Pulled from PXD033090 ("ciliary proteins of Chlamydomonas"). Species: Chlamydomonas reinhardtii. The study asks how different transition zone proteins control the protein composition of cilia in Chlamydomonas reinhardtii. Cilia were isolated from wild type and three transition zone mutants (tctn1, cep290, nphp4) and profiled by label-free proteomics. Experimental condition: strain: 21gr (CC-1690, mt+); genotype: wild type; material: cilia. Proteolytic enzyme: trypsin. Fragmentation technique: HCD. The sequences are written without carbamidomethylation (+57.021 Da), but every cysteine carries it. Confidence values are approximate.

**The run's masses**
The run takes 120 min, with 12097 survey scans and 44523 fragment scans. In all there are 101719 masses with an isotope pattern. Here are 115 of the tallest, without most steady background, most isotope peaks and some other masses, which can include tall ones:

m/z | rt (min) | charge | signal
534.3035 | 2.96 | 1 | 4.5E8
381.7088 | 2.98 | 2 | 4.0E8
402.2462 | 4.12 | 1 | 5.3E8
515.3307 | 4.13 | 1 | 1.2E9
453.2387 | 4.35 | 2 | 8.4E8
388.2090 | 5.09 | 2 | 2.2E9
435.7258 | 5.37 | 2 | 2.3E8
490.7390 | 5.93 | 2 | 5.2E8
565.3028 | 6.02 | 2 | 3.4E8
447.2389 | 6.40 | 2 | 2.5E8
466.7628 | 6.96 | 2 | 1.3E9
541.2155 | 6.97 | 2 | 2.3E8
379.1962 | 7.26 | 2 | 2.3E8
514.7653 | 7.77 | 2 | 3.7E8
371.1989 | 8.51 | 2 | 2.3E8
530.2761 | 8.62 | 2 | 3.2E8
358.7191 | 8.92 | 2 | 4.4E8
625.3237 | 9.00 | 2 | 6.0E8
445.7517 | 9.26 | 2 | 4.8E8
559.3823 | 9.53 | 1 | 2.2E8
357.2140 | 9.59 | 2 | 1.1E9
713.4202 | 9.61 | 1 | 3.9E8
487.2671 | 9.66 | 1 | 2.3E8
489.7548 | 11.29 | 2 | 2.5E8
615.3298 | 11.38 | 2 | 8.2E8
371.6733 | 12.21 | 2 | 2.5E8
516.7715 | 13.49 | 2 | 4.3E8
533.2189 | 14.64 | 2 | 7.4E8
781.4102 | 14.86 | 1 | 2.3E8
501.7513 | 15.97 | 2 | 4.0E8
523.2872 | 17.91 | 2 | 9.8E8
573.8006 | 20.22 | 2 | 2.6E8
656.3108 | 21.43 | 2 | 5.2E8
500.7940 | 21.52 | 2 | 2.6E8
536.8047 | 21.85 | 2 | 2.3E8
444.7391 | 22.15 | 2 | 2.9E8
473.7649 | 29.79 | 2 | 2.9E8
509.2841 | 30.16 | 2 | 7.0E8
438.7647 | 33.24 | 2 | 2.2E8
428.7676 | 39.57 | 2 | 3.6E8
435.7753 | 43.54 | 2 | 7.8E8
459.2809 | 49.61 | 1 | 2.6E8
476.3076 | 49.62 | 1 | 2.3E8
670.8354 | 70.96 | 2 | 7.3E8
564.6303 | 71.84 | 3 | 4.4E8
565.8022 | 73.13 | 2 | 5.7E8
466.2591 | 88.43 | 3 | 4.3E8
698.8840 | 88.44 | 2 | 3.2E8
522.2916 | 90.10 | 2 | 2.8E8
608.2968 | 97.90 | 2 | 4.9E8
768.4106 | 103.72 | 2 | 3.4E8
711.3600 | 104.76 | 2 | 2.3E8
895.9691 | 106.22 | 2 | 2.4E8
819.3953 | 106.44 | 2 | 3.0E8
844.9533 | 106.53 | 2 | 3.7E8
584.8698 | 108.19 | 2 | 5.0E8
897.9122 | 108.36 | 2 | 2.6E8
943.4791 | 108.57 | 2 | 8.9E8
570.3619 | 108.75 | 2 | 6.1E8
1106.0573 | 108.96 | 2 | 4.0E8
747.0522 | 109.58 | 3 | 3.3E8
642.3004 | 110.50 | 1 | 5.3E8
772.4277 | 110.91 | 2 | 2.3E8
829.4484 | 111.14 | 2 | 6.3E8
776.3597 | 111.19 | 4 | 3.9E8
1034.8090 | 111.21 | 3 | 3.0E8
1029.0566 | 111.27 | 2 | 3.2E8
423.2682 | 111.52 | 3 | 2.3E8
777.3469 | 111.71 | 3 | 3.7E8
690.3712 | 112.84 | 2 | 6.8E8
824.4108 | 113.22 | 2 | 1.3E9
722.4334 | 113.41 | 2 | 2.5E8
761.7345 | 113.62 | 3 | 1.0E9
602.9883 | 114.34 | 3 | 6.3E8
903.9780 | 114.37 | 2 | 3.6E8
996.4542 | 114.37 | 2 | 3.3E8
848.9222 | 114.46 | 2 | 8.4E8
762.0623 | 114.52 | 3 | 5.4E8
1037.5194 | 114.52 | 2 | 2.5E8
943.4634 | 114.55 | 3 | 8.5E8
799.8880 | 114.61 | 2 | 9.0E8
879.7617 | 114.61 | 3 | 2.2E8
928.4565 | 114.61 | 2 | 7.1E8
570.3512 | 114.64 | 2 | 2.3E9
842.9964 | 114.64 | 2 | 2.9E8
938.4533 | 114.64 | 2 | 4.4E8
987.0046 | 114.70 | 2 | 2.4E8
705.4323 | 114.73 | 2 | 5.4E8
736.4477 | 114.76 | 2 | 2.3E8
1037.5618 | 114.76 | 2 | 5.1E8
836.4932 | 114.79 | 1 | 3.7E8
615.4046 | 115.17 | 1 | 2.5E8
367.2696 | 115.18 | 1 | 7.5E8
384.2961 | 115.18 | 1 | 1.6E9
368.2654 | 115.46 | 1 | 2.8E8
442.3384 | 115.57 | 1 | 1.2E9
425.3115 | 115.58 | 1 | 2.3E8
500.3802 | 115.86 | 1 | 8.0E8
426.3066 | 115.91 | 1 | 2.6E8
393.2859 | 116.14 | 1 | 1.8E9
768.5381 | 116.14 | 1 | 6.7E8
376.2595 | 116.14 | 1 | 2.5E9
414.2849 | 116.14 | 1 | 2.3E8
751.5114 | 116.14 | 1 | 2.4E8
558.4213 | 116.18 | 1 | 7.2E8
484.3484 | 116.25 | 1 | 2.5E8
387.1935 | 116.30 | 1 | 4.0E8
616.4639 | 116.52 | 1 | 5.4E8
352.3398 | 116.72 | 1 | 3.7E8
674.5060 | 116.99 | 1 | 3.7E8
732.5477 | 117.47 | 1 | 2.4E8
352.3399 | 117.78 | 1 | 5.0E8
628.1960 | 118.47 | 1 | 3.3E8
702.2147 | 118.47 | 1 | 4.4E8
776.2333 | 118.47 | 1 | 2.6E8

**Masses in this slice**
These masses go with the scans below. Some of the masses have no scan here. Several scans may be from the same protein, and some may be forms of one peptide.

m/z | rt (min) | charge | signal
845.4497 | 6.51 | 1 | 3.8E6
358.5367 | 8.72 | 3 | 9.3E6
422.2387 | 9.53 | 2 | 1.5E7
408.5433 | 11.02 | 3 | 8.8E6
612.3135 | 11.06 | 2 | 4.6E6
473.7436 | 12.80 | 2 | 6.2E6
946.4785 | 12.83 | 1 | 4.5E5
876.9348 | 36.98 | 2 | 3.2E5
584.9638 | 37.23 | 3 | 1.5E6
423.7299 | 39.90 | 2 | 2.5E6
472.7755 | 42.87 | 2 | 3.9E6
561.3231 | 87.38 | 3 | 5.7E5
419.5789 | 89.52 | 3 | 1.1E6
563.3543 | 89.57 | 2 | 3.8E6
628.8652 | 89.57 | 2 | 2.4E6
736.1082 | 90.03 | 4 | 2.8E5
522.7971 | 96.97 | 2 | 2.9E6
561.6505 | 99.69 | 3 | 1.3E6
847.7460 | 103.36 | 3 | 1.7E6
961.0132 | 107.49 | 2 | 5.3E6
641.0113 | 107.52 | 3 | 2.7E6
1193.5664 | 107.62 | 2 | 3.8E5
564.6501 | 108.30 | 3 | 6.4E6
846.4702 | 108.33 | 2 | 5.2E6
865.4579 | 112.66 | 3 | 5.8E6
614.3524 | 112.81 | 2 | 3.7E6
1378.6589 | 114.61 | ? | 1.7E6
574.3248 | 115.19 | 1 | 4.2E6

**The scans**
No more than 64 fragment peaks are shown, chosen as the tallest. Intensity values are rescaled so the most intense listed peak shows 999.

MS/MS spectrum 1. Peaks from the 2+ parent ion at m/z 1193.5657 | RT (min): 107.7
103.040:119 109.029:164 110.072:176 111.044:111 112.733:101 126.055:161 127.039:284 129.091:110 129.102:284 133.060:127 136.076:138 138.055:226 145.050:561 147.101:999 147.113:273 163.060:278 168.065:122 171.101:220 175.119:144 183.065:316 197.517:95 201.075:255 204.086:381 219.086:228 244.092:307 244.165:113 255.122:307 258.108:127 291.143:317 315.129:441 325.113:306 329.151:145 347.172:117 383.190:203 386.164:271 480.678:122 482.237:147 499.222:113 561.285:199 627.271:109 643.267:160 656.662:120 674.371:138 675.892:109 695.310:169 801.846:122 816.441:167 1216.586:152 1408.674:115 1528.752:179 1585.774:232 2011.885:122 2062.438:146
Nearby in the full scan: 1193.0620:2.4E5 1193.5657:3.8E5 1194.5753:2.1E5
Putative peptide: DQAAADAGTGPGSAAEQ[Deamidated]AAALGELDK (about even, 50%) / DQAAADAGTGPGSAAEQAAALGELDK with an M+1 precursor (about even, 40%)
Peak labels for the leading candidate: 315.13 [b3], 244.09 [b2], 129.10 [y1-H2O], 147.11 [y1], 386.16 [b4], 1585.77 [y17], 561.29 [y5], 1528.75 [y16], 816.44 [y8], 643.27 [b7], 1216.59 [y12], 674.37 [y6], 258.11 [int. AAD], 2011.89 [b23]

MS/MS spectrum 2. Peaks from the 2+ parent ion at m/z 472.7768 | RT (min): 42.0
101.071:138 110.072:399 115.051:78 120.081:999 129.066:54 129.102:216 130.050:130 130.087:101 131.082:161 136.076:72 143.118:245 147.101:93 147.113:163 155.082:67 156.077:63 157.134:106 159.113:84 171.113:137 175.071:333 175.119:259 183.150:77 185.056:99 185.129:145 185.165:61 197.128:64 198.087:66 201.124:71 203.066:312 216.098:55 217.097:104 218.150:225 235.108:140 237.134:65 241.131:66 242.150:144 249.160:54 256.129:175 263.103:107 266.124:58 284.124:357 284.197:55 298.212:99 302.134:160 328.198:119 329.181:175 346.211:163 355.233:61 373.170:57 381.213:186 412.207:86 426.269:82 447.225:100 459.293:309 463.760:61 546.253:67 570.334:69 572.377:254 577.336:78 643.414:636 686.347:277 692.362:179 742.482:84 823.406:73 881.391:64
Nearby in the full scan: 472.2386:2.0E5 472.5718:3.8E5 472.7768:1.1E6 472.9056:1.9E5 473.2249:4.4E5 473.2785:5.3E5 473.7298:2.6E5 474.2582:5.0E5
Putative peptide: DSVALLQAK (almost certain, 99%)
Peak labels: 643.41 [y6], 284.12 [b3-H2O], 175.07 [a2], 203.07 [b2], 459.29 [y4], 572.38 [y5], 218.15 [y2], 129.10 [y1-H2O], 329.18 [y3-NH3], 147.11 [y1], 346.21 [y3], 302.13 [b3], 101.07 [imm. Q], 328.20 [y3-H2O], 130.09 [y1-NH3], 185.06 [b2-H2O], 298.21 [int. ALL], 742.48 [y7], 426.27 [int. ALLQ], 201.12 [y2-NH3], 355.23 [int. LLQ], 373.17 [b4], 284.20 [int. VAL]

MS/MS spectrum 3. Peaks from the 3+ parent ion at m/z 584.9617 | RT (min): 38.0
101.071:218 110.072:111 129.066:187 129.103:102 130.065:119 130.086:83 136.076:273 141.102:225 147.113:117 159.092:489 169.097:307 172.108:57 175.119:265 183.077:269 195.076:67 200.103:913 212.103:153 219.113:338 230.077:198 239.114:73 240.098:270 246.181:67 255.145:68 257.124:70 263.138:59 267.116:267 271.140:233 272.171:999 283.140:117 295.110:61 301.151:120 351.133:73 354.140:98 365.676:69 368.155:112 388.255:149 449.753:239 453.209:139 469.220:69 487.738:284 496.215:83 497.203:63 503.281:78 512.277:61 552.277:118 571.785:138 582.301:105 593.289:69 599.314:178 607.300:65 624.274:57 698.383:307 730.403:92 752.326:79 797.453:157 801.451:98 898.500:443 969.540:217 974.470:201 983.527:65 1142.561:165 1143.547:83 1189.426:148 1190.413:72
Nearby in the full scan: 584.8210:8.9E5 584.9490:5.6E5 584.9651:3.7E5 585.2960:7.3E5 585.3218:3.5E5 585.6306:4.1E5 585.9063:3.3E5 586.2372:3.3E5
Putative peptide: QQQEQQWVVSHEVK (almost certain, 99%)
Peak labels: 159.09 [imm. W], 698.38 [y6], 240.10 [b2-NH3], 101.07 [a1], 599.31 [y5], 797.45 [y7], 453.21 [int. VSHE], 147.11 [y1], 368.16 [b3-NH3], 110.07 [imm. H], 129.10 [y1-H2O], 354.14 [int. SHE], 130.09 [y1-NH3], 496.22 [b4-H2O], 752.33 [b6-H2O], 239.11 [b2-H2O], 257.12 [b2], 246.18 [y2], 983.53 [y8], 497.20 [b4-NH3], 512.28 [y4], 624.27 [b5-H2O]
Looks chimeric with: GGDVNPAPAPFHTSTER (3+, m/z 584.95): 175.12 [y1], 230.08 [b3], 593.29 [y5], 974.47 [y8], 1142.56 [y10]

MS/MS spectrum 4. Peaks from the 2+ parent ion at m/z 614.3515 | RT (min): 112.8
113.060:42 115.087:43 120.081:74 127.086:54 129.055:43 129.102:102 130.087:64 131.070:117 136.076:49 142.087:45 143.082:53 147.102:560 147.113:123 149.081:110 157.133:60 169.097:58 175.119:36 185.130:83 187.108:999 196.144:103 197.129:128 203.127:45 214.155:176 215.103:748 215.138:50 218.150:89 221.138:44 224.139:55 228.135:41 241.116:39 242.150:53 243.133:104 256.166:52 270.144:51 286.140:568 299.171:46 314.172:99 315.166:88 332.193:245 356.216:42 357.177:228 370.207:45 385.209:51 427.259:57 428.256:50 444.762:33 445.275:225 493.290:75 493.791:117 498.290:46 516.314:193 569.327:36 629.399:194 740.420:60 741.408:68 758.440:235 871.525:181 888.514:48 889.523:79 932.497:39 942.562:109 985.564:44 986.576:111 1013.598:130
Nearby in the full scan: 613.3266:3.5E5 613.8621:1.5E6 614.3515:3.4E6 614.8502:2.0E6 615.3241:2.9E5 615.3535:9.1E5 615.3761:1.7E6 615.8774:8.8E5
Putative peptide: DVAALELALNAK (almost certain, 99%)
Peak labels: 187.11 [a2], 215.10 [b2], 286.14 [b3], 332.19 [y3], 758.44 [y7], 357.18 [b4], 445.28 [y4], 629.40 [y6], 516.31 [y5], 871.53 [y8], 1013.60 [y10], 147.11 [y1], 942.56 [y9], 243.13 [int. LE], 129.10 [y1-H2O], 314.17 [int. ALE], 218.15 [y2], 315.17 [y3-NH3], 185.13 [int. AL], 741.41 [y7-NH3], 130.09 [y1-NH3], 157.13 [int. AL-CO], 427.26 [y8-H2O²⁺], 242.15 [int. VAA], 143.08 [int. AA], 256.17 [int. AAL], 385.21 [int. AALE], 215.14 [int. LE-CO], 299.17 [int. ALN], 370.21 [int. ALNA], 115.09 [int. AA-CO], 356.22 [int. LEL], 228.14 [int. LN]

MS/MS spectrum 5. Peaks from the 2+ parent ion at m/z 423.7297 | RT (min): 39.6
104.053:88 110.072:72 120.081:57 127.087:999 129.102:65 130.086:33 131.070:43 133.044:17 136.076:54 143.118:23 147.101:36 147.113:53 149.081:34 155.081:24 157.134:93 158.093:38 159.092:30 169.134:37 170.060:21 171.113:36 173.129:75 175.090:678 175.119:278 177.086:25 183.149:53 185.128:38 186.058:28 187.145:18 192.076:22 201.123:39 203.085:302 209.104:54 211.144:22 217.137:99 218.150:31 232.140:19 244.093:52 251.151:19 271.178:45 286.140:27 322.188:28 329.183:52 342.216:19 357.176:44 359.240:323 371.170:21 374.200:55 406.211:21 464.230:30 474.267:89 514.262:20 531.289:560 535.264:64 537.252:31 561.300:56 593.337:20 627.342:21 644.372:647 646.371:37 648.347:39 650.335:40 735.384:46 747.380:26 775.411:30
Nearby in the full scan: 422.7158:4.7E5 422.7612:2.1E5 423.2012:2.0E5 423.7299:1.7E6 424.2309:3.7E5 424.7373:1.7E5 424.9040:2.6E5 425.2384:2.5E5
Putative peptide: AMLGDALR (almost certain, 99%)
Peak labels: 175.09 [a2], 644.37 [y6], 531.29 [y5], 359.24 [y3], 203.09 [b2], 175.12 [y1], 157.13 [int. AL-CO], 474.27 [y4], 104.05 [imm. M], 244.09 [int. GDA], 271.18 [y2-NH3], 357.18 [int. LGDA], 158.09 [y1-NH3], 185.13 [int. AL], 171.11 [int. LG], 775.41 [y7], 286.14 [int. LGD], 143.12 [int. LG-CO], 627.34 [y6-NH3], 514.26 [y5-NH3], 342.22 [y3-NH3]

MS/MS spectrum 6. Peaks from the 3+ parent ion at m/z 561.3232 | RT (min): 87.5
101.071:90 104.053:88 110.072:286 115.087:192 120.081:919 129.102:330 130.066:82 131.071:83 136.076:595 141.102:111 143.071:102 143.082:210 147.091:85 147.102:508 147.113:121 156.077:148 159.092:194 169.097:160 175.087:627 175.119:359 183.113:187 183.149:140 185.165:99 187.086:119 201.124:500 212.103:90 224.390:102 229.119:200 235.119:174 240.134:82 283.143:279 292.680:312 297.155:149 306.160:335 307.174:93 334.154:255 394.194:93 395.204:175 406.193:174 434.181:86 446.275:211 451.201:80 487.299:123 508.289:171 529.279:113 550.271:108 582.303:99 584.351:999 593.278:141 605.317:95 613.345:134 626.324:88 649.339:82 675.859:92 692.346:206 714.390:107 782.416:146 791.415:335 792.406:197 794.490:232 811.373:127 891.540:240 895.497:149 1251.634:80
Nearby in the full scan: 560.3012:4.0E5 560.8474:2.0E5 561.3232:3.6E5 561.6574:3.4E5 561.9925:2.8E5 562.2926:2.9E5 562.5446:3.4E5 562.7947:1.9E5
Putative peptide: AAAANGHVVPPLPAQLR (almost certain, 99%)
Peak labels: 584.35 [y5], 175.12 [y1], 791.42 [b9], 292.68 [y5²⁺], 110.07 [imm. H], 891.54 [y8], 794.49 [y7], 446.28 [y8²⁺], 143.08 [b2], 692.35 [b8], 115.09 [a2], 297.16 [int. PAQ], 593.28 [b7], 487.30 [y4], 101.07 [imm. Q]

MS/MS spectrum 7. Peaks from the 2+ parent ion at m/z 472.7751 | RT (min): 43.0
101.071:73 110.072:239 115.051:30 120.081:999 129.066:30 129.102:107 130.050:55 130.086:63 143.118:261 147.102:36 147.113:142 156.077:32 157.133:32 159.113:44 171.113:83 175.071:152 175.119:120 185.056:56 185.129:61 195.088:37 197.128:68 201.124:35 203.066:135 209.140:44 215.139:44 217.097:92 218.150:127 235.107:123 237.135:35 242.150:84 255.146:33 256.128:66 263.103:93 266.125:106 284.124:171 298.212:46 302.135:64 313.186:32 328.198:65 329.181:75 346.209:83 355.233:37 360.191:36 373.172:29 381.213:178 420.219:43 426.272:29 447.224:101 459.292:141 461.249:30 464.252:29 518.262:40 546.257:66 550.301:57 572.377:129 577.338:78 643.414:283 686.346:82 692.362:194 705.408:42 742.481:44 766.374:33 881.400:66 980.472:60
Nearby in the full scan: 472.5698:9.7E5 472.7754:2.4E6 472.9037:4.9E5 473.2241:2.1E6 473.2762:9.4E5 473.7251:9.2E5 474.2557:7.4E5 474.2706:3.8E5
Same precursor as scan 2. The peaks in common include that scan's b4, y1, y2, y3, y4, y5, y6 and y7.
Putative peptide: DSVALLQAK (almost certain, 99%)
Peak labels: 643.41 [y6], 284.12 [b3-H2O], 175.07 [a2], 147.11 [y1], 459.29 [y4], 203.07 [b2], 572.38 [y5], 218.15 [y2], 129.10 [y1-H2O], 346.21 [y3], 329.18 [y3-NH3], 101.07 [imm. Q], 328.20 [y3-H2O], 302.14 [b3], 130.09 [y1-NH3], 185.06 [b2-H2O], 298.21 [int. ALL], 742.48 [y7], 355.23 [int. LLQ], 201.12 [y2-NH3], 313.19 [int. LQA], 426.27 [int. ALLQ], 373.17 [b4]

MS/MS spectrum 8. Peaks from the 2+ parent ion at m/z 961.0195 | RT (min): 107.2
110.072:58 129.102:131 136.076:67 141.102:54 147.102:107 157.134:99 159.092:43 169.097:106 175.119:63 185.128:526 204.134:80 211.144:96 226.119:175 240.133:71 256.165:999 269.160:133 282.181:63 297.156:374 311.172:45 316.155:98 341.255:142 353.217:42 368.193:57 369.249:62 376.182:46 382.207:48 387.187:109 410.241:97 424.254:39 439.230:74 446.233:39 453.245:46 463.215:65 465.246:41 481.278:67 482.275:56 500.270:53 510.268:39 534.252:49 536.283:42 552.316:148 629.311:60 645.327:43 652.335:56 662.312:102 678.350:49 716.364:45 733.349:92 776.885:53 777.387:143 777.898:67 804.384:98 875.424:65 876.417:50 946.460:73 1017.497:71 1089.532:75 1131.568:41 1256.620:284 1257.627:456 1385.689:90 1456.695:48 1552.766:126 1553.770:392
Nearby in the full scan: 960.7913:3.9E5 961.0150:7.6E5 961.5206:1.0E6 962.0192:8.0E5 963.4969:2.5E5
Putative peptide: IAALPAGAPAAAAAAAGAASGDGK (highly likely, 90%)
Peak labels: 256.17 [b3], 185.13 [b2], 297.16 [int. PAGA], 1256.62 [y16], 226.12 [int. PAG], 341.26 [a4], 129.10 [y1-H2O], 1552.77 [y20], 662.31 [y8], 157.13 [a2], 804.38 [y10], 733.35 [y9], 204.13 [y2], 946.46 [y12], 1017.50 [y13], 240.13 [int. APA], 463.22 [y5], 875.42 [y11], 282.18 [int. ALP], 369.25 [b4], 776.89 [y20²⁺], 534.25 [y6], 382.21 [int. PAAAA], 376.18 [y4], 453.25 [int. PAAAAA], 311.17 [int. APAA], 353.22 [int. AALP], 465.25 [int. PAGAPA]

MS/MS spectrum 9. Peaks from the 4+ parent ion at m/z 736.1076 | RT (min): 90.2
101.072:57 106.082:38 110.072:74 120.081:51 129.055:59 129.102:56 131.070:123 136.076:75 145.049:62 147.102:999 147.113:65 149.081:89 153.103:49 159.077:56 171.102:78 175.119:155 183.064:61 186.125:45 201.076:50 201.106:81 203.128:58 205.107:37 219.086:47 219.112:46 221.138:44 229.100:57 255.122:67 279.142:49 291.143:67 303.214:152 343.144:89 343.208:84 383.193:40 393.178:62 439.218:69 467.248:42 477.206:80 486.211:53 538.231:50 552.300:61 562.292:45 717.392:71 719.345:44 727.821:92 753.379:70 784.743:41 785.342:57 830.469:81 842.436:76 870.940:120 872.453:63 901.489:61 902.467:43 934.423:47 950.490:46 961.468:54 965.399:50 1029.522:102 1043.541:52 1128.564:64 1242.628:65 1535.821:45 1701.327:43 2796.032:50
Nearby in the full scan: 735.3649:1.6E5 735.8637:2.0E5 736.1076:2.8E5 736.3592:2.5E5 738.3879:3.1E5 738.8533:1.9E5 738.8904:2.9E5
Putative peptide: QDRDQAAADAGTGPGSAAEQAAALGELDKR with an M+1 precursor (highly likely, 90%)
Peak labels: 175.12 [y1], 303.21 [y2], 870.94 [y18²⁺], 830.47 [y7], 477.21 [b9-H2O²⁺], 842.44 [y17²⁺], 717.39 [y6], 393.18 [b7²⁺], 785.34 [b7], 101.07 [a1], 486.21 [b9²⁺], 719.35 [y23³⁺]

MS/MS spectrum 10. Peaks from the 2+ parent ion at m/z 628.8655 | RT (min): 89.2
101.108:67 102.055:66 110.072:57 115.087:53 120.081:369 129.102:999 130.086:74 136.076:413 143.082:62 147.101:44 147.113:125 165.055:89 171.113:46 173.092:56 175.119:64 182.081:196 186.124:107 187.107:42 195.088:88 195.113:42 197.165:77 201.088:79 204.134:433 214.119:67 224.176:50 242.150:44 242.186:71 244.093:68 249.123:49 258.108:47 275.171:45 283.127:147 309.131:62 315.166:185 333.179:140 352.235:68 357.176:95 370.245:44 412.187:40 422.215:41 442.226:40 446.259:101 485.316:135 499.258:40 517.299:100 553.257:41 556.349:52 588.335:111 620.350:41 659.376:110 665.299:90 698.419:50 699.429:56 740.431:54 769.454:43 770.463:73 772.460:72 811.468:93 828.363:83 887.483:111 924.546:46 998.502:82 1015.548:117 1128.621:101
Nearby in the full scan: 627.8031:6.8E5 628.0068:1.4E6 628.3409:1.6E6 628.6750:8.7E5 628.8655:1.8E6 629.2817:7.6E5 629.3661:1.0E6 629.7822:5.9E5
Putative peptide: KLQDLAAALEGK (almost certain, 99%)
Peak labels: 129.10 [y1-H2O], 204.13 [y2], 315.17 [y3-H2O], 333.18 [y3], 147.11 [y1], 1015.55 [y10], 887.48 [y9], 588.34 [y6], 659.38 [y7], 186.12 [y2-H2O], 1128.62 [y11], 446.26 [y4], 517.30 [y5], 357.18 [int. LQD], 811.47 [b8], 130.09 [y1-NH3], 772.46 [y8], 242.19 [b2], 352.24 [b3-H2O], 101.11 [a1], 214.12 [int. AAA], 102.06 [imm. E], 740.43 [b7], 224.18 [b2-H2O], 924.55 [b9], 370.25 [b3], 187.11 [y2-NH3], 620.35 [precursor-NH3²⁺]

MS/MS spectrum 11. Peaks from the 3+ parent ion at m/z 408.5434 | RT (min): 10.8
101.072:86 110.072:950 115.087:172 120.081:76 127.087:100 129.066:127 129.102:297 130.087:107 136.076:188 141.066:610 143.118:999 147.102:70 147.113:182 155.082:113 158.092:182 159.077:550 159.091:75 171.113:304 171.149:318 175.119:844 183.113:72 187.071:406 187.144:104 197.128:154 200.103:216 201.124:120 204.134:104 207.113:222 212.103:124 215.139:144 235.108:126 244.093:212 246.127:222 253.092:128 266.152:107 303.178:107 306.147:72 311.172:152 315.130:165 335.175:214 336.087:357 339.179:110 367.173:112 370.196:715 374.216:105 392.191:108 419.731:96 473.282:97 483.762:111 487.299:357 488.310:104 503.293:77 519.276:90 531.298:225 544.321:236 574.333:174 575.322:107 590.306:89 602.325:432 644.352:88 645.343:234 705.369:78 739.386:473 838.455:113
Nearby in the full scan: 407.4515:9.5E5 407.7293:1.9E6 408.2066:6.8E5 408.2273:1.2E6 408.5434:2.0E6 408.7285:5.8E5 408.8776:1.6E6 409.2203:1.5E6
Putative peptide: ADAGAVHDLQAR (almost certain, 99%)
Peak labels: 110.07 [imm. H], 175.12 [y1], 370.20 [y6²⁺], 159.08 [a2], 739.39 [y6], 602.33 [y5], 187.07 [b2], 487.30 [y4], 200.10 [int. AGA], 244.09 [int. DAG], 158.09 [y1-NH3], 315.13 [b4], 838.46 [y7], 483.76 [y9²⁺], 374.22 [y3], 419.73 [y7²⁺], 519.28 [y10²⁺], 101.07 [imm. Q]

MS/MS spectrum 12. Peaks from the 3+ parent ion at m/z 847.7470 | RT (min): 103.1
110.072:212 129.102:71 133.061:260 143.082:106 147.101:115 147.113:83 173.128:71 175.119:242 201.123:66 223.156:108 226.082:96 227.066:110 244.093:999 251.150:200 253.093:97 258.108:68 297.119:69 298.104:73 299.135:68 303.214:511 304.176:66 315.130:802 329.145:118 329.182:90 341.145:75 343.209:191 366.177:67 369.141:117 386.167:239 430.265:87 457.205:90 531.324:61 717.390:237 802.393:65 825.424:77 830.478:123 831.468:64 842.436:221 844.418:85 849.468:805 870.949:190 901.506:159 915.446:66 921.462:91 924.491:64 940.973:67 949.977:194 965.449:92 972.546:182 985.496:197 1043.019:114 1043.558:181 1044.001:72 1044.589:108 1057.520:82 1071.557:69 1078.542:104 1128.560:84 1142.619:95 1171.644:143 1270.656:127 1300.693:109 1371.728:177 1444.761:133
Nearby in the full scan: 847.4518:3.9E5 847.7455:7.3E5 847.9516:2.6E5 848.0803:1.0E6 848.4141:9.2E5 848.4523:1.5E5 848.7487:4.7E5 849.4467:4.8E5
Putative peptide: DQAAADAGTGPGSAAEQAAALGELDKR (almost certain, 99%)
Peak labels: 244.09 [b2], 315.13 [b3], 303.21 [y2], 175.12 [y1], 386.17 [b4], 717.39 [y6], 842.44 [y17²⁺], 985.50 [y21²⁺], 949.98 [y20²⁺], 870.95 [y18²⁺], 972.55 [y9], 1371.73 [y13], 901.51 [y8], 1171.64 [y11], 830.48 [y7], 329.15 [int. AEQ], 369.14 [b4-NH3], 1043.02 [y22²⁺], 227.07 [b2-NH3], 1300.69 [y12], 143.08 [int. AA], 1078.54 [y23²⁺], 226.08 [b2-H2O], 921.46 [y19²⁺], 457.21 [b5], 298.10 [b3-NH3], 297.12 [b3-H2O], 299.14 [int. GPGS], 258.11 [int. EQ], 940.97 [y20-H2O²⁺], 531.32 [y4]

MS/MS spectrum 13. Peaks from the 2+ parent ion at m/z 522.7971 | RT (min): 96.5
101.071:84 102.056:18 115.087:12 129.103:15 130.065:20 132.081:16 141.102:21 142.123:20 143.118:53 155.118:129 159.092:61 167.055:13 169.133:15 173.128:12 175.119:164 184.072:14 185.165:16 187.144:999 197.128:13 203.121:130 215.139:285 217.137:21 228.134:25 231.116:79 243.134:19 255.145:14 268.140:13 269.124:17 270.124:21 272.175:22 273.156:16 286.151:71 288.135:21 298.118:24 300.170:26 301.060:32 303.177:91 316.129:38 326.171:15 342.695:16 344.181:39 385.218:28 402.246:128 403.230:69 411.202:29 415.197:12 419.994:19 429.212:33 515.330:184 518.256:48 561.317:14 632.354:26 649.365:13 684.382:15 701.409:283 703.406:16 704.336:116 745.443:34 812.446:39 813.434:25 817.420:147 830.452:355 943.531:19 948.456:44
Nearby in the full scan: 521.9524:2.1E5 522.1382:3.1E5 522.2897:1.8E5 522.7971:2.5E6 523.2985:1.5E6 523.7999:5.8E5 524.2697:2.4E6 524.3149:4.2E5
Putative peptide: TLEWLVQR (almost certain, 99%)
Peak labels: 187.14 [a2], 830.45 [y6], 215.14 [b2], 701.41 [y5], 515.33 [y4], 175.12 [y1], 402.25 [y3], 303.18 [y2], 101.07 [imm. Q], 286.15 [y2-NH3], 159.09 [imm. W], 812.45 [y6-H2O], 344.18 [b3], 316.13 [int. EW], 429.21 [int. LEW], 411.20 [int. LEW-H2O], 385.22 [y3-NH3], 300.17 [int. WL], 228.13 [int. VQ], 298.12 [int. EW-H2O], 272.18 [int. WL-CO], 288.14 [int. EW-CO], 243.13 [int. LE], 943.53 [y7], 102.06 [imm. E], 342.70 [y5-NH3²⁺], 684.38 [y5-NH3], 326.17 [b3-H2O], 197.13 [b2-H2O]

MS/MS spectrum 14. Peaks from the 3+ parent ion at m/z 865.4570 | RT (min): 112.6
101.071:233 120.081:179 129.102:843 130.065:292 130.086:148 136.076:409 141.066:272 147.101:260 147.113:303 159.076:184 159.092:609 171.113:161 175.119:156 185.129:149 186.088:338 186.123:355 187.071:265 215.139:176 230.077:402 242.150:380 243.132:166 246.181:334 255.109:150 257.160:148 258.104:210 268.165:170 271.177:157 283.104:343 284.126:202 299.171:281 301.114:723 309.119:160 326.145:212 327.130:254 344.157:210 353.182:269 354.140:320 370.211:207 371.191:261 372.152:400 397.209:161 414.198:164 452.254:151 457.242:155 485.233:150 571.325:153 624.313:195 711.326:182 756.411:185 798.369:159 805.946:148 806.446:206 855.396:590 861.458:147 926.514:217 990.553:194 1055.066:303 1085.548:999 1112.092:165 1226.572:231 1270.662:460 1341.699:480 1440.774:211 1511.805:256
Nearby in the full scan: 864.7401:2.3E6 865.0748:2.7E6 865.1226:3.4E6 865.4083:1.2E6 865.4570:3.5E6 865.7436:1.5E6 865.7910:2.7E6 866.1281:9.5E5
Putative peptide: ADGGALEQLQVAVAGKPDQAALDEVK with an M+1 precursor (almost certain, 99%)
Peak labels: 1085.55 [y10], 129.10 [y1-H2O], 301.11 [b4], 1341.70 [y13], 1270.66 [y12], 230.08 [int. DGG], 372.15 [b5], 242.15 [int. GAL], 283.10 [b4-H2O], 186.09 [int. GGA], 246.18 [y2], 354.14 [b5-H2O], 147.11 [y1], 1055.07 [y20²⁺], 299.17 [int. QVA], 353.18 [int. LEQ-H2O], 187.07 [b2], 371.19 [int. LEQ], 1511.81 [y15], 101.07 [imm. Q], 926.51 [y18²⁺], 1440.77 [y14], 344.16 [a5], 370.21 [int. QLQ], 806.45 [y16²⁺+i], 990.55 [y19²⁺], 756.41 [y15²⁺], 159.08 [a2], 457.24 [a6], 485.23 [b6], 805.95 [y16²⁺], 130.09 [y1-NH3], 257.16 [int. AGK], 861.46 [y17-NH3²⁺]

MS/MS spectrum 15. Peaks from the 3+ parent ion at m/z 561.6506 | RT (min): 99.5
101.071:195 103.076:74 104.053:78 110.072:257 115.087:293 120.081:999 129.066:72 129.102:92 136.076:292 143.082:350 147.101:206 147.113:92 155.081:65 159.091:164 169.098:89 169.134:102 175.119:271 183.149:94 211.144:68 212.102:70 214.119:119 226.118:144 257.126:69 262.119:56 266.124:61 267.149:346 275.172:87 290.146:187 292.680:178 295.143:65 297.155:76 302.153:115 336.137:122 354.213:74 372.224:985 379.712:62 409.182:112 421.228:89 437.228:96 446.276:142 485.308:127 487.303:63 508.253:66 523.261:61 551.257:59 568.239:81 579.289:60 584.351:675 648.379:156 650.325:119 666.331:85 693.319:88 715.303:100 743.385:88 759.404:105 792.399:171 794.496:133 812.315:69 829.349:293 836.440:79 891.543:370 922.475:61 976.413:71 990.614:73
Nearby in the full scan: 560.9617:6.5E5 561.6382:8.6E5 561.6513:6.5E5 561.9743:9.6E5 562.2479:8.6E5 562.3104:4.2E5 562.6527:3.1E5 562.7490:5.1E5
Compared with scan 6, the neutral mass is about 0.98 Da heavier. The peaks in common include that scan's b2, y1, y4, y5, y5²⁺, y7, y8 and y8²⁺. Shifted by that mass: that scan's b9 to 792.40.
Putative peptide: AAAAN[Deamidated]GHVVPPLPAQLR (highly likely, 90%)
Peak labels: 584.35 [y5], 891.54 [y8], 143.08 [b2], 267.15 [b4-H2O], 115.09 [a2], 175.12 [y1], 110.07 [imm. H], 101.07 [imm. Q], 292.68 [y5²⁺], 792.40 [b9], 446.28 [y8²⁺], 794.50 [y7], 214.12 [b3], 409.18 [int. N[Deamidated]GHV], 297.16 [int. PAQ], 990.61 [y9], 487.30 [y4]

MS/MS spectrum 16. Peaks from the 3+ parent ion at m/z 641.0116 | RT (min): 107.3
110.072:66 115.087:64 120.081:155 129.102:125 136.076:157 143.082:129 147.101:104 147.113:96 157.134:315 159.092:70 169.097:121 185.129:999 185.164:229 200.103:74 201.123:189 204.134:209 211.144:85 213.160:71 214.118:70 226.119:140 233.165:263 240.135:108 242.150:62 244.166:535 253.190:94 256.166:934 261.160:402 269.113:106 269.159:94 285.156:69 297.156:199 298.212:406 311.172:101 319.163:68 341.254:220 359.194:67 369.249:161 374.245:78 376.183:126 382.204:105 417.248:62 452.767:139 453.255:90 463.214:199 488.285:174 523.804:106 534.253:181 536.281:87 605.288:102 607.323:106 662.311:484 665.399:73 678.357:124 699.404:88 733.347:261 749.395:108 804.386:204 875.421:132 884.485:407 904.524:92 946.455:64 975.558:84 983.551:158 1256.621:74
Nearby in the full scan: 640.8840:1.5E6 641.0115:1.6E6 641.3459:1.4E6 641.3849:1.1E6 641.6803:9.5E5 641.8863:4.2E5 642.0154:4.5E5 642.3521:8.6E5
The same neutral mass as scan 8, in a different charge state and at about the same time. The peaks in common include that scan's y5, y6, y8, y9, y10, y11, y12 and y16.
Putative peptide: IAALPAGAPAAAAAAAGAASGDGK (almost certain, 99%)
Peak labels: 185.13 [b2], 256.17 [b3], 662.31 [y8], 157.13 [a2], 733.35 [y9], 341.25 [a4], 204.13 [y2], 804.39 [y10], 297.16 [int. PAGA], 463.21 [y5], 534.25 [y6], 369.25 [b4], 226.12 [int. PAG], 875.42 [y11], 143.08 [int. AA], 376.18 [y4], 129.10 [y1-H2O], 169.10 [int. PA], 240.14 [int. APA], 605.29 [y7], 311.17 [int. APAA], 147.11 [y1], 904.52 [b11], 211.14 [int. LP], 975.56 [b12], 1256.62 [y16], 200.10 [int. AGA], 665.40 [b8], 214.12 [int. AAA], 285.16 [int. AAAA], 319.16 [y3], 115.09 [int. AA-CO], 946.46 [y12]
Looks chimeric with: LALVGQLQVDPK (2+, m/z 640.88): 244.17 [y2], 298.21 [b3], 359.19 [y3], 699.40 [y6], 884.49 [y8], 983.55 [y9]

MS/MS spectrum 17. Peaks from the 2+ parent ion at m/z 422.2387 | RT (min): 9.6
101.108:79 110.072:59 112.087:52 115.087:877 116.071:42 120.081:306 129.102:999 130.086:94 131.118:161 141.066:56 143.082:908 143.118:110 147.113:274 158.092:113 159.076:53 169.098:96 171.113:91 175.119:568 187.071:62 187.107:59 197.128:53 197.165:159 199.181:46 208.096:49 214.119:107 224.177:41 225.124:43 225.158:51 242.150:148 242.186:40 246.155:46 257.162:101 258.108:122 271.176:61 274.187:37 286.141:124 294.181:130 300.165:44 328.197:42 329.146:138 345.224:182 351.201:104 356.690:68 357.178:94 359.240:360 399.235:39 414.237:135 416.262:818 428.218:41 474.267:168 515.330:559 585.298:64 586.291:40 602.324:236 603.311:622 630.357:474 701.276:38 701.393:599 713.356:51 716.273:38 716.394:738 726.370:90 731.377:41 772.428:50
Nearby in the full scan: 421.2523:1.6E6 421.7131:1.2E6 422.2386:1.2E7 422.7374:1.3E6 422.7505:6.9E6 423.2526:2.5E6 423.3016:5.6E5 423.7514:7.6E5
Putative peptide: AAADVAAVR (almost certain, 99%)
Peak labels: 143.08 [b2], 115.09 [a2], 416.26 [y4], 701.39 [y7], 175.12 [y1], 515.33 [y5], 630.36 [y6], 345.22 [y3], 242.15 [int. VAA], 329.15 [b4], 286.14 [int. ADV], 258.11 [int. AAD], 158.09 [y1-NH3], 143.12 [int. VA-CO], 214.12 [b3], 351.20 [y7²⁺], 257.16 [y2-NH3], 357.18 [int. AADV], 171.11 [int. VA], 187.07 [int. AD], 159.08 [int. AD-CO], 112.09 [imm. R-NH3], 772.43 [y8], 328.20 [y3-NH3], 428.22 [b5], 399.24 [y4-NH3], 274.19 [y2]

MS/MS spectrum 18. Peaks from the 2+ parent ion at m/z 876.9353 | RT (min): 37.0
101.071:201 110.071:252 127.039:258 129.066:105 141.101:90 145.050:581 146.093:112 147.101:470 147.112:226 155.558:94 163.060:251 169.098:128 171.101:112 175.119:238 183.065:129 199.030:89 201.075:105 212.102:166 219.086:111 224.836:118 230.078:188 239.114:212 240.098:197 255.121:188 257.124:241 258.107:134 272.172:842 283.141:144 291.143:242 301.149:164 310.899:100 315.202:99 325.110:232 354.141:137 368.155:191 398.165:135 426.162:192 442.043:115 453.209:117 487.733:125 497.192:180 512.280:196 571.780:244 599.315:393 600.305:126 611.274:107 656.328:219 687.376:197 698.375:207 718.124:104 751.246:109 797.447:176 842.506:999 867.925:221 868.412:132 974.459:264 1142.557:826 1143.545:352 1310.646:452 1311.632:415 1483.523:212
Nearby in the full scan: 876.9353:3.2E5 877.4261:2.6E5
Same neutral mass as scan 3, at another charge. The peaks in common include scan 3's b2, y1, y4, y5, y6 and y7.
Putative peptide: QQQEQQWVVSHEVK (highly likely, 90%)
Peak labels: 599.32 [y5], 110.07 [imm. H], 257.12 [b2], 147.11 [y1], 867.93 [precursor-H2O²⁺], 239.11 [b2-H2O], 698.38 [y6], 101.07 [a1], 240.10 [b2-NH3], 512.28 [y4], 368.16 [b3-NH3], 497.19 [b4-NH3], 797.45 [y7], 354.14 [int. SHE], 868.41 [precursor-NH3²⁺], 453.21 [int. VSHE]

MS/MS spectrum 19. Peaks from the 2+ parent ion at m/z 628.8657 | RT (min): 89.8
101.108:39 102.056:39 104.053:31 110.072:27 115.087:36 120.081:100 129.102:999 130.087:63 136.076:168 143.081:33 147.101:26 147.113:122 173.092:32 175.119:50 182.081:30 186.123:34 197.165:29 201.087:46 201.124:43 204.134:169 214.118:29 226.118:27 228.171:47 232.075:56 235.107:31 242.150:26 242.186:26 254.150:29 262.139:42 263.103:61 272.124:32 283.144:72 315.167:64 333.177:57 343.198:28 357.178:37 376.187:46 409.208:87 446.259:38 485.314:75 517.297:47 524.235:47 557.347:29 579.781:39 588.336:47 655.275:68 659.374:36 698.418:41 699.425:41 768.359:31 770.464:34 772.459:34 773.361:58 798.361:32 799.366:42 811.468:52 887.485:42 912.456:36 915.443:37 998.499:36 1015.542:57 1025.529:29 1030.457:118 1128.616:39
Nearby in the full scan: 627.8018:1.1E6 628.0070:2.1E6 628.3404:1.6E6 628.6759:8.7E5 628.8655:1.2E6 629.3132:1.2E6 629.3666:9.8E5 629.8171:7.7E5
Same precursor as scan 10. Shared peaks include that scan's y4, y5, y6, y7, y8, y9, y10 and y11.
Putative peptide: KLQDLAAALEGK (almost certain, 99%)
Peak labels: 129.10 [y1-H2O], 204.13 [y2], 147.11 [y1], 315.17 [y3-H2O], 130.09 [y1-NH3], 333.18 [y3], 1015.54 [y10], 811.47 [b8], 588.34 [y6], 517.30 [y5], 887.49 [y9], 101.11 [a1], 1128.62 [y11], 102.06 [imm. E], 446.26 [y4], 357.18 [int. LQD], 659.37 [y7], 772.46 [y8], 186.12 [y2-H2O], 214.12 [int. AAA], 242.19 [b2]
Looks chimeric with: VKDFIMDFDK (2+, m/z 629.32): 228.17 [b2], 262.14 [y2], 343.20 [b3], 409.21 [y3], 524.24 [y4], 655.28 [y5], 768.36 [y6], 1030.46 [y8]

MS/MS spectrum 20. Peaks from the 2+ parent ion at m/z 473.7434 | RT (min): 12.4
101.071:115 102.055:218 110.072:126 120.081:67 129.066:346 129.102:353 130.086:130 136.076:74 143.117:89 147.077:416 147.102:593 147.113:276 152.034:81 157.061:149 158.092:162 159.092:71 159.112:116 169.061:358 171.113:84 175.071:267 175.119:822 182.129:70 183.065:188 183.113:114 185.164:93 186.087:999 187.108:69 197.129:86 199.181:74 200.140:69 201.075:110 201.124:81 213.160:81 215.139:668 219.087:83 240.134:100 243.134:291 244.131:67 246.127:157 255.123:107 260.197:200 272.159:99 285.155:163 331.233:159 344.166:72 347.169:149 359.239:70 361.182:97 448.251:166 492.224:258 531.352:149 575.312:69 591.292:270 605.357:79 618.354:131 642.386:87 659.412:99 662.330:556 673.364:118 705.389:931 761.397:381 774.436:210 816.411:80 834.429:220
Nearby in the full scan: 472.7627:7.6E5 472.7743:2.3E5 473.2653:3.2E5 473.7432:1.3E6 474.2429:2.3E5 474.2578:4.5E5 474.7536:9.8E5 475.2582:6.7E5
Putative peptide: GQVAVMADR (almost certain, 99%)
Peak labels: 186.09 [b2], 175.12 [y1], 662.33 [y6], 761.40 [y7], 169.06 [b2-NH3], 591.29 [y5], 492.22 [y4], 285.16 [b3], 158.09 [a2], 101.07 [imm. Q], 361.18 [y3]

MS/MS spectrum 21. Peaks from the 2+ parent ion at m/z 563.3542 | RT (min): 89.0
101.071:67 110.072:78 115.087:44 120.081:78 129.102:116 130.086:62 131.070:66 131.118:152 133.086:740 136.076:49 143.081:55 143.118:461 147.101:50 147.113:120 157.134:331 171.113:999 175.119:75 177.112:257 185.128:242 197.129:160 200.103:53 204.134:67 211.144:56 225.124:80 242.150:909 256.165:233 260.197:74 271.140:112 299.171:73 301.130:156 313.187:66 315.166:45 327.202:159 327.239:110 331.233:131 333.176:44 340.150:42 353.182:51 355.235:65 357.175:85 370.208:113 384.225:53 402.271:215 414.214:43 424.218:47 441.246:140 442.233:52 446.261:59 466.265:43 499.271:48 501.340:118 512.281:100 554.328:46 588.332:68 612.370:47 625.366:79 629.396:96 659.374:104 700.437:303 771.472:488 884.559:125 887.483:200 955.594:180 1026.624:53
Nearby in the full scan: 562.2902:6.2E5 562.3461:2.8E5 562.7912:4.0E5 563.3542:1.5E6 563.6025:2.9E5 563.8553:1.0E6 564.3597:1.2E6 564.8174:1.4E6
Putative peptide: VAALAAQVAALK (almost certain, 99%)
Peak labels: 171.11 [b2], 242.15 [b3], 771.47 [y8], 143.12 [a2], 157.13 [int. AL-CO], 700.44 [y7], 185.13 [int. AL], 256.17 [int. AAL], 402.27 [y4], 955.59 [y10], 327.20 [int. AALA], 331.23 [y3], 884.56 [y9], 147.11 [y1], 501.34 [y5], 129.10 [y1-H2O], 370.21 [int. AAQV], 271.14 [int. AAQ], 327.24 [a4], 629.40 [y6], 625.37 [b7], 260.20 [y2], 299.17 [int. AQV], 101.07 [imm. Q], 355.24 [b4], 130.09 [y1-NH3], 143.08 [int. AA], 384.23 [int. LAAQ], 1026.62 [y11], 200.10 [int. AQ], 612.37 [y6-NH3], 115.09 [int. AA-CO]

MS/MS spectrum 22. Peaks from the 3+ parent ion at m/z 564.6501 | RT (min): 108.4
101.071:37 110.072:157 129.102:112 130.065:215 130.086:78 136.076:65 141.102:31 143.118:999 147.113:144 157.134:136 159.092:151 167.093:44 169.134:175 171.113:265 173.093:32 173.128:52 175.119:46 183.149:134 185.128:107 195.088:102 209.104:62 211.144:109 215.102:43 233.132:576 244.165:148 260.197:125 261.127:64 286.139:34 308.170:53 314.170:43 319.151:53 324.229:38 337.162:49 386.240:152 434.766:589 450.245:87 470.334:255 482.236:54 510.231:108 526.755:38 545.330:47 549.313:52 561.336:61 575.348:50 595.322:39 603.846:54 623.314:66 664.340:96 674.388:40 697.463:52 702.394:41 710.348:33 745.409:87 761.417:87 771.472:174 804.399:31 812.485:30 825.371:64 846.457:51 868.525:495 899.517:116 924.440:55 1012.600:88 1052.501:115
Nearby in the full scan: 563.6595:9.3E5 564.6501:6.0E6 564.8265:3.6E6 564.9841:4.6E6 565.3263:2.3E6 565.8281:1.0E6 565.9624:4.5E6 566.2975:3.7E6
Putative peptide: AVDSIGHLSDVQPLLK (almost certain, 99%)
Peak labels: 143.12 [a2], 171.11 [b2], 470.33 [y4], 110.07 [imm. H], 147.11 [y1], 260.20 [y2], 899.52 [y8], 129.10 [y1-H2O], 1012.60 [y9], 761.42 [y14²⁺], 130.09 [y1-NH3], 603.85 [y11²⁺], 308.17 [int. IGH], 697.46 [y6], 324.23 [int. PLL], 101.07 [imm. Q], 286.14 [b3], 812.49 [y7]

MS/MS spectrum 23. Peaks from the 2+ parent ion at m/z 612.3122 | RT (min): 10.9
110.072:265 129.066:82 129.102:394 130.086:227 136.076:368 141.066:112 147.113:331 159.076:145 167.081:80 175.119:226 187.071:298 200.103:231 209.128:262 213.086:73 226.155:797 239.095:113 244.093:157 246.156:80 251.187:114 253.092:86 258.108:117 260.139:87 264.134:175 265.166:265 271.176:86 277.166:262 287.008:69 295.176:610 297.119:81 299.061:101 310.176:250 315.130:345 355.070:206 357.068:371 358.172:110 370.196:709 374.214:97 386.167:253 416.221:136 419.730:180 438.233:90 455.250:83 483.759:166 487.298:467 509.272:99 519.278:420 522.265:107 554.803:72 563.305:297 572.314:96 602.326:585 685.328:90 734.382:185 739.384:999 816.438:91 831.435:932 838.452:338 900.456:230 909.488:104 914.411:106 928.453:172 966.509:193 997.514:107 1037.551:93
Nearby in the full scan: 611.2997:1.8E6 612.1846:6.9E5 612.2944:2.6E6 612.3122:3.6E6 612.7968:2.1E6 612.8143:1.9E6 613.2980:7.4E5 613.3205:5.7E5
The same neutral mass as scan 11, at another charge and at about the same time. The peaks in common include scan 11's y4, y5, y6, y6²⁺, y7, y7²⁺, y9²⁺ and y10²⁺.
Putative peptide: ADAGAVHDLQAR (almost certain, 99%)
Peak labels: 739.38 [y6], 370.20 [y6²⁺], 602.33 [y5], 487.30 [y4], 519.28 [y10²⁺], 315.13 [b4], 838.45 [y7], 187.07 [b2], 110.07 [imm. H], 386.17 [b5], 200.10 [int. QA], 175.12 [y1], 966.51 [y9], 419.73 [y7²⁺], 483.76 [y9²⁺], 244.09 [int. DAG], 159.08 [a2], 258.11 [b3], 358.17 [a5], 909.49 [y8], 374.21 [y3], 1037.55 [y10], 253.09 [int. HD], 455.25 [y8²⁺], 129.07 [int. AG], 297.12 [b4-H2O], 246.16 [y2]

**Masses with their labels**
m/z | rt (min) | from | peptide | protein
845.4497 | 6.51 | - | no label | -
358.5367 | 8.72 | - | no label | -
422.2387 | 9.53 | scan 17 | AAADVAAVR | Uncharacterized protein (A8IFZ1)
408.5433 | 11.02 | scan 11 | ADAGAVHDLQAR | Uncharacterized protein (A8IFZ1)
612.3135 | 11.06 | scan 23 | ADAGAVHDLQAR | Uncharacterized protein (A8IFZ1)
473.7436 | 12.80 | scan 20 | GQVAVMADR | Uncharacterized protein (A8IFZ1)
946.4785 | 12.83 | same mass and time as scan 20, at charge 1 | GQVAVMADR | Uncharacterized protein (A8IFZ1)
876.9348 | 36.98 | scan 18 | QQQEQQWVVSHEVK | Uncharacterized protein (A8IFZ1)
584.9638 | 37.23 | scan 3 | QQQEQQWVVSHEVK | Uncharacterized protein (A8IFZ1)
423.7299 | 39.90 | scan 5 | AMLGDALR | Uncharacterized protein (A8IFZ1)
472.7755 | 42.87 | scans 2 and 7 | DSVALLQAK | Uncharacterized protein (A8IFZ1)
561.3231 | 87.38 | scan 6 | AAAANGHVVPPLPAQLR | Uncharacterized protein (A8IFZ1)
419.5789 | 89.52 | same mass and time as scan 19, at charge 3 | KLQDLAAALEGK | Uncharacterized protein (A8IFZ1)
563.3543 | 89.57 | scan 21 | VAALAAQVAALK | Uncharacterized protein (A8IFZ1)
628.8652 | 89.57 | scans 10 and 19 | KLQDLAAALEGK | Uncharacterized protein (A8IFZ1)
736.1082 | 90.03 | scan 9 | QDRDQAAADAGTGPGSAAEQAAALGELDKR with an M+1 precursor | Uncharacterized protein (A8IFZ1)
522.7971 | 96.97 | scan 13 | TLEWLVQR | Uncharacterized protein (A8IFZ1)
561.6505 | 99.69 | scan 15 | AAAAN[Deamidated]GHVVPPLPAQLR | Uncharacterized protein (A8IFZ1)
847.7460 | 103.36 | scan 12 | DQAAADAGTGPGSAAEQAAALGELDKR | Uncharacterized protein (A8IFZ1)
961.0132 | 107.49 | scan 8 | IAALPAGAPAAAAAAAGAASGDGK | Uncharacterized protein (A8IFZ1)
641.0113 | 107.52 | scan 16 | IAALPAGAPAAAAAAAGAASGDGK | Uncharacterized protein (A8IFZ1)
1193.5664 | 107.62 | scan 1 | DQAAADAGTGPGSAAEQ[Deamidated]AAALGELDK (uncertain) | Uncharacterized protein (A8IFZ1)
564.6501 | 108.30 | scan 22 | AVDSIGHLSDVQPLLK | Uncharacterized protein (A8IFZ1)
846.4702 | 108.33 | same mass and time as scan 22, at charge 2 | AVDSIGHLSDVQPLLK | Uncharacterized protein (A8IFZ1)
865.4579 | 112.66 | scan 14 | ADGGALEQLQVAVAGKPDQAALDEVK with an M+1 precursor | Uncharacterized protein (A8IFZ1)
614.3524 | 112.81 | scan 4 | DVAALELALNAK | Uncharacterized protein (A8IFZ1)
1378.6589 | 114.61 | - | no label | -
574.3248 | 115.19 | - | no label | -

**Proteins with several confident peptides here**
- Scans 1, 2, 3, 4, 5, 6, 7, 8, 9, 10, 11, 12, 13, 14, 15, 16, 17, 18, 19, 20, 21, 22 and 23: 17 peptides of Uncharacterized protein (CHLRE_03g161550v5, A8IFZ1). These scans cover residues 24-31, 66-74, 86-115, 250-267, 365-380, 393-462, 481-492, 504-520, 559-570 and 587-612 of its 1122 residues.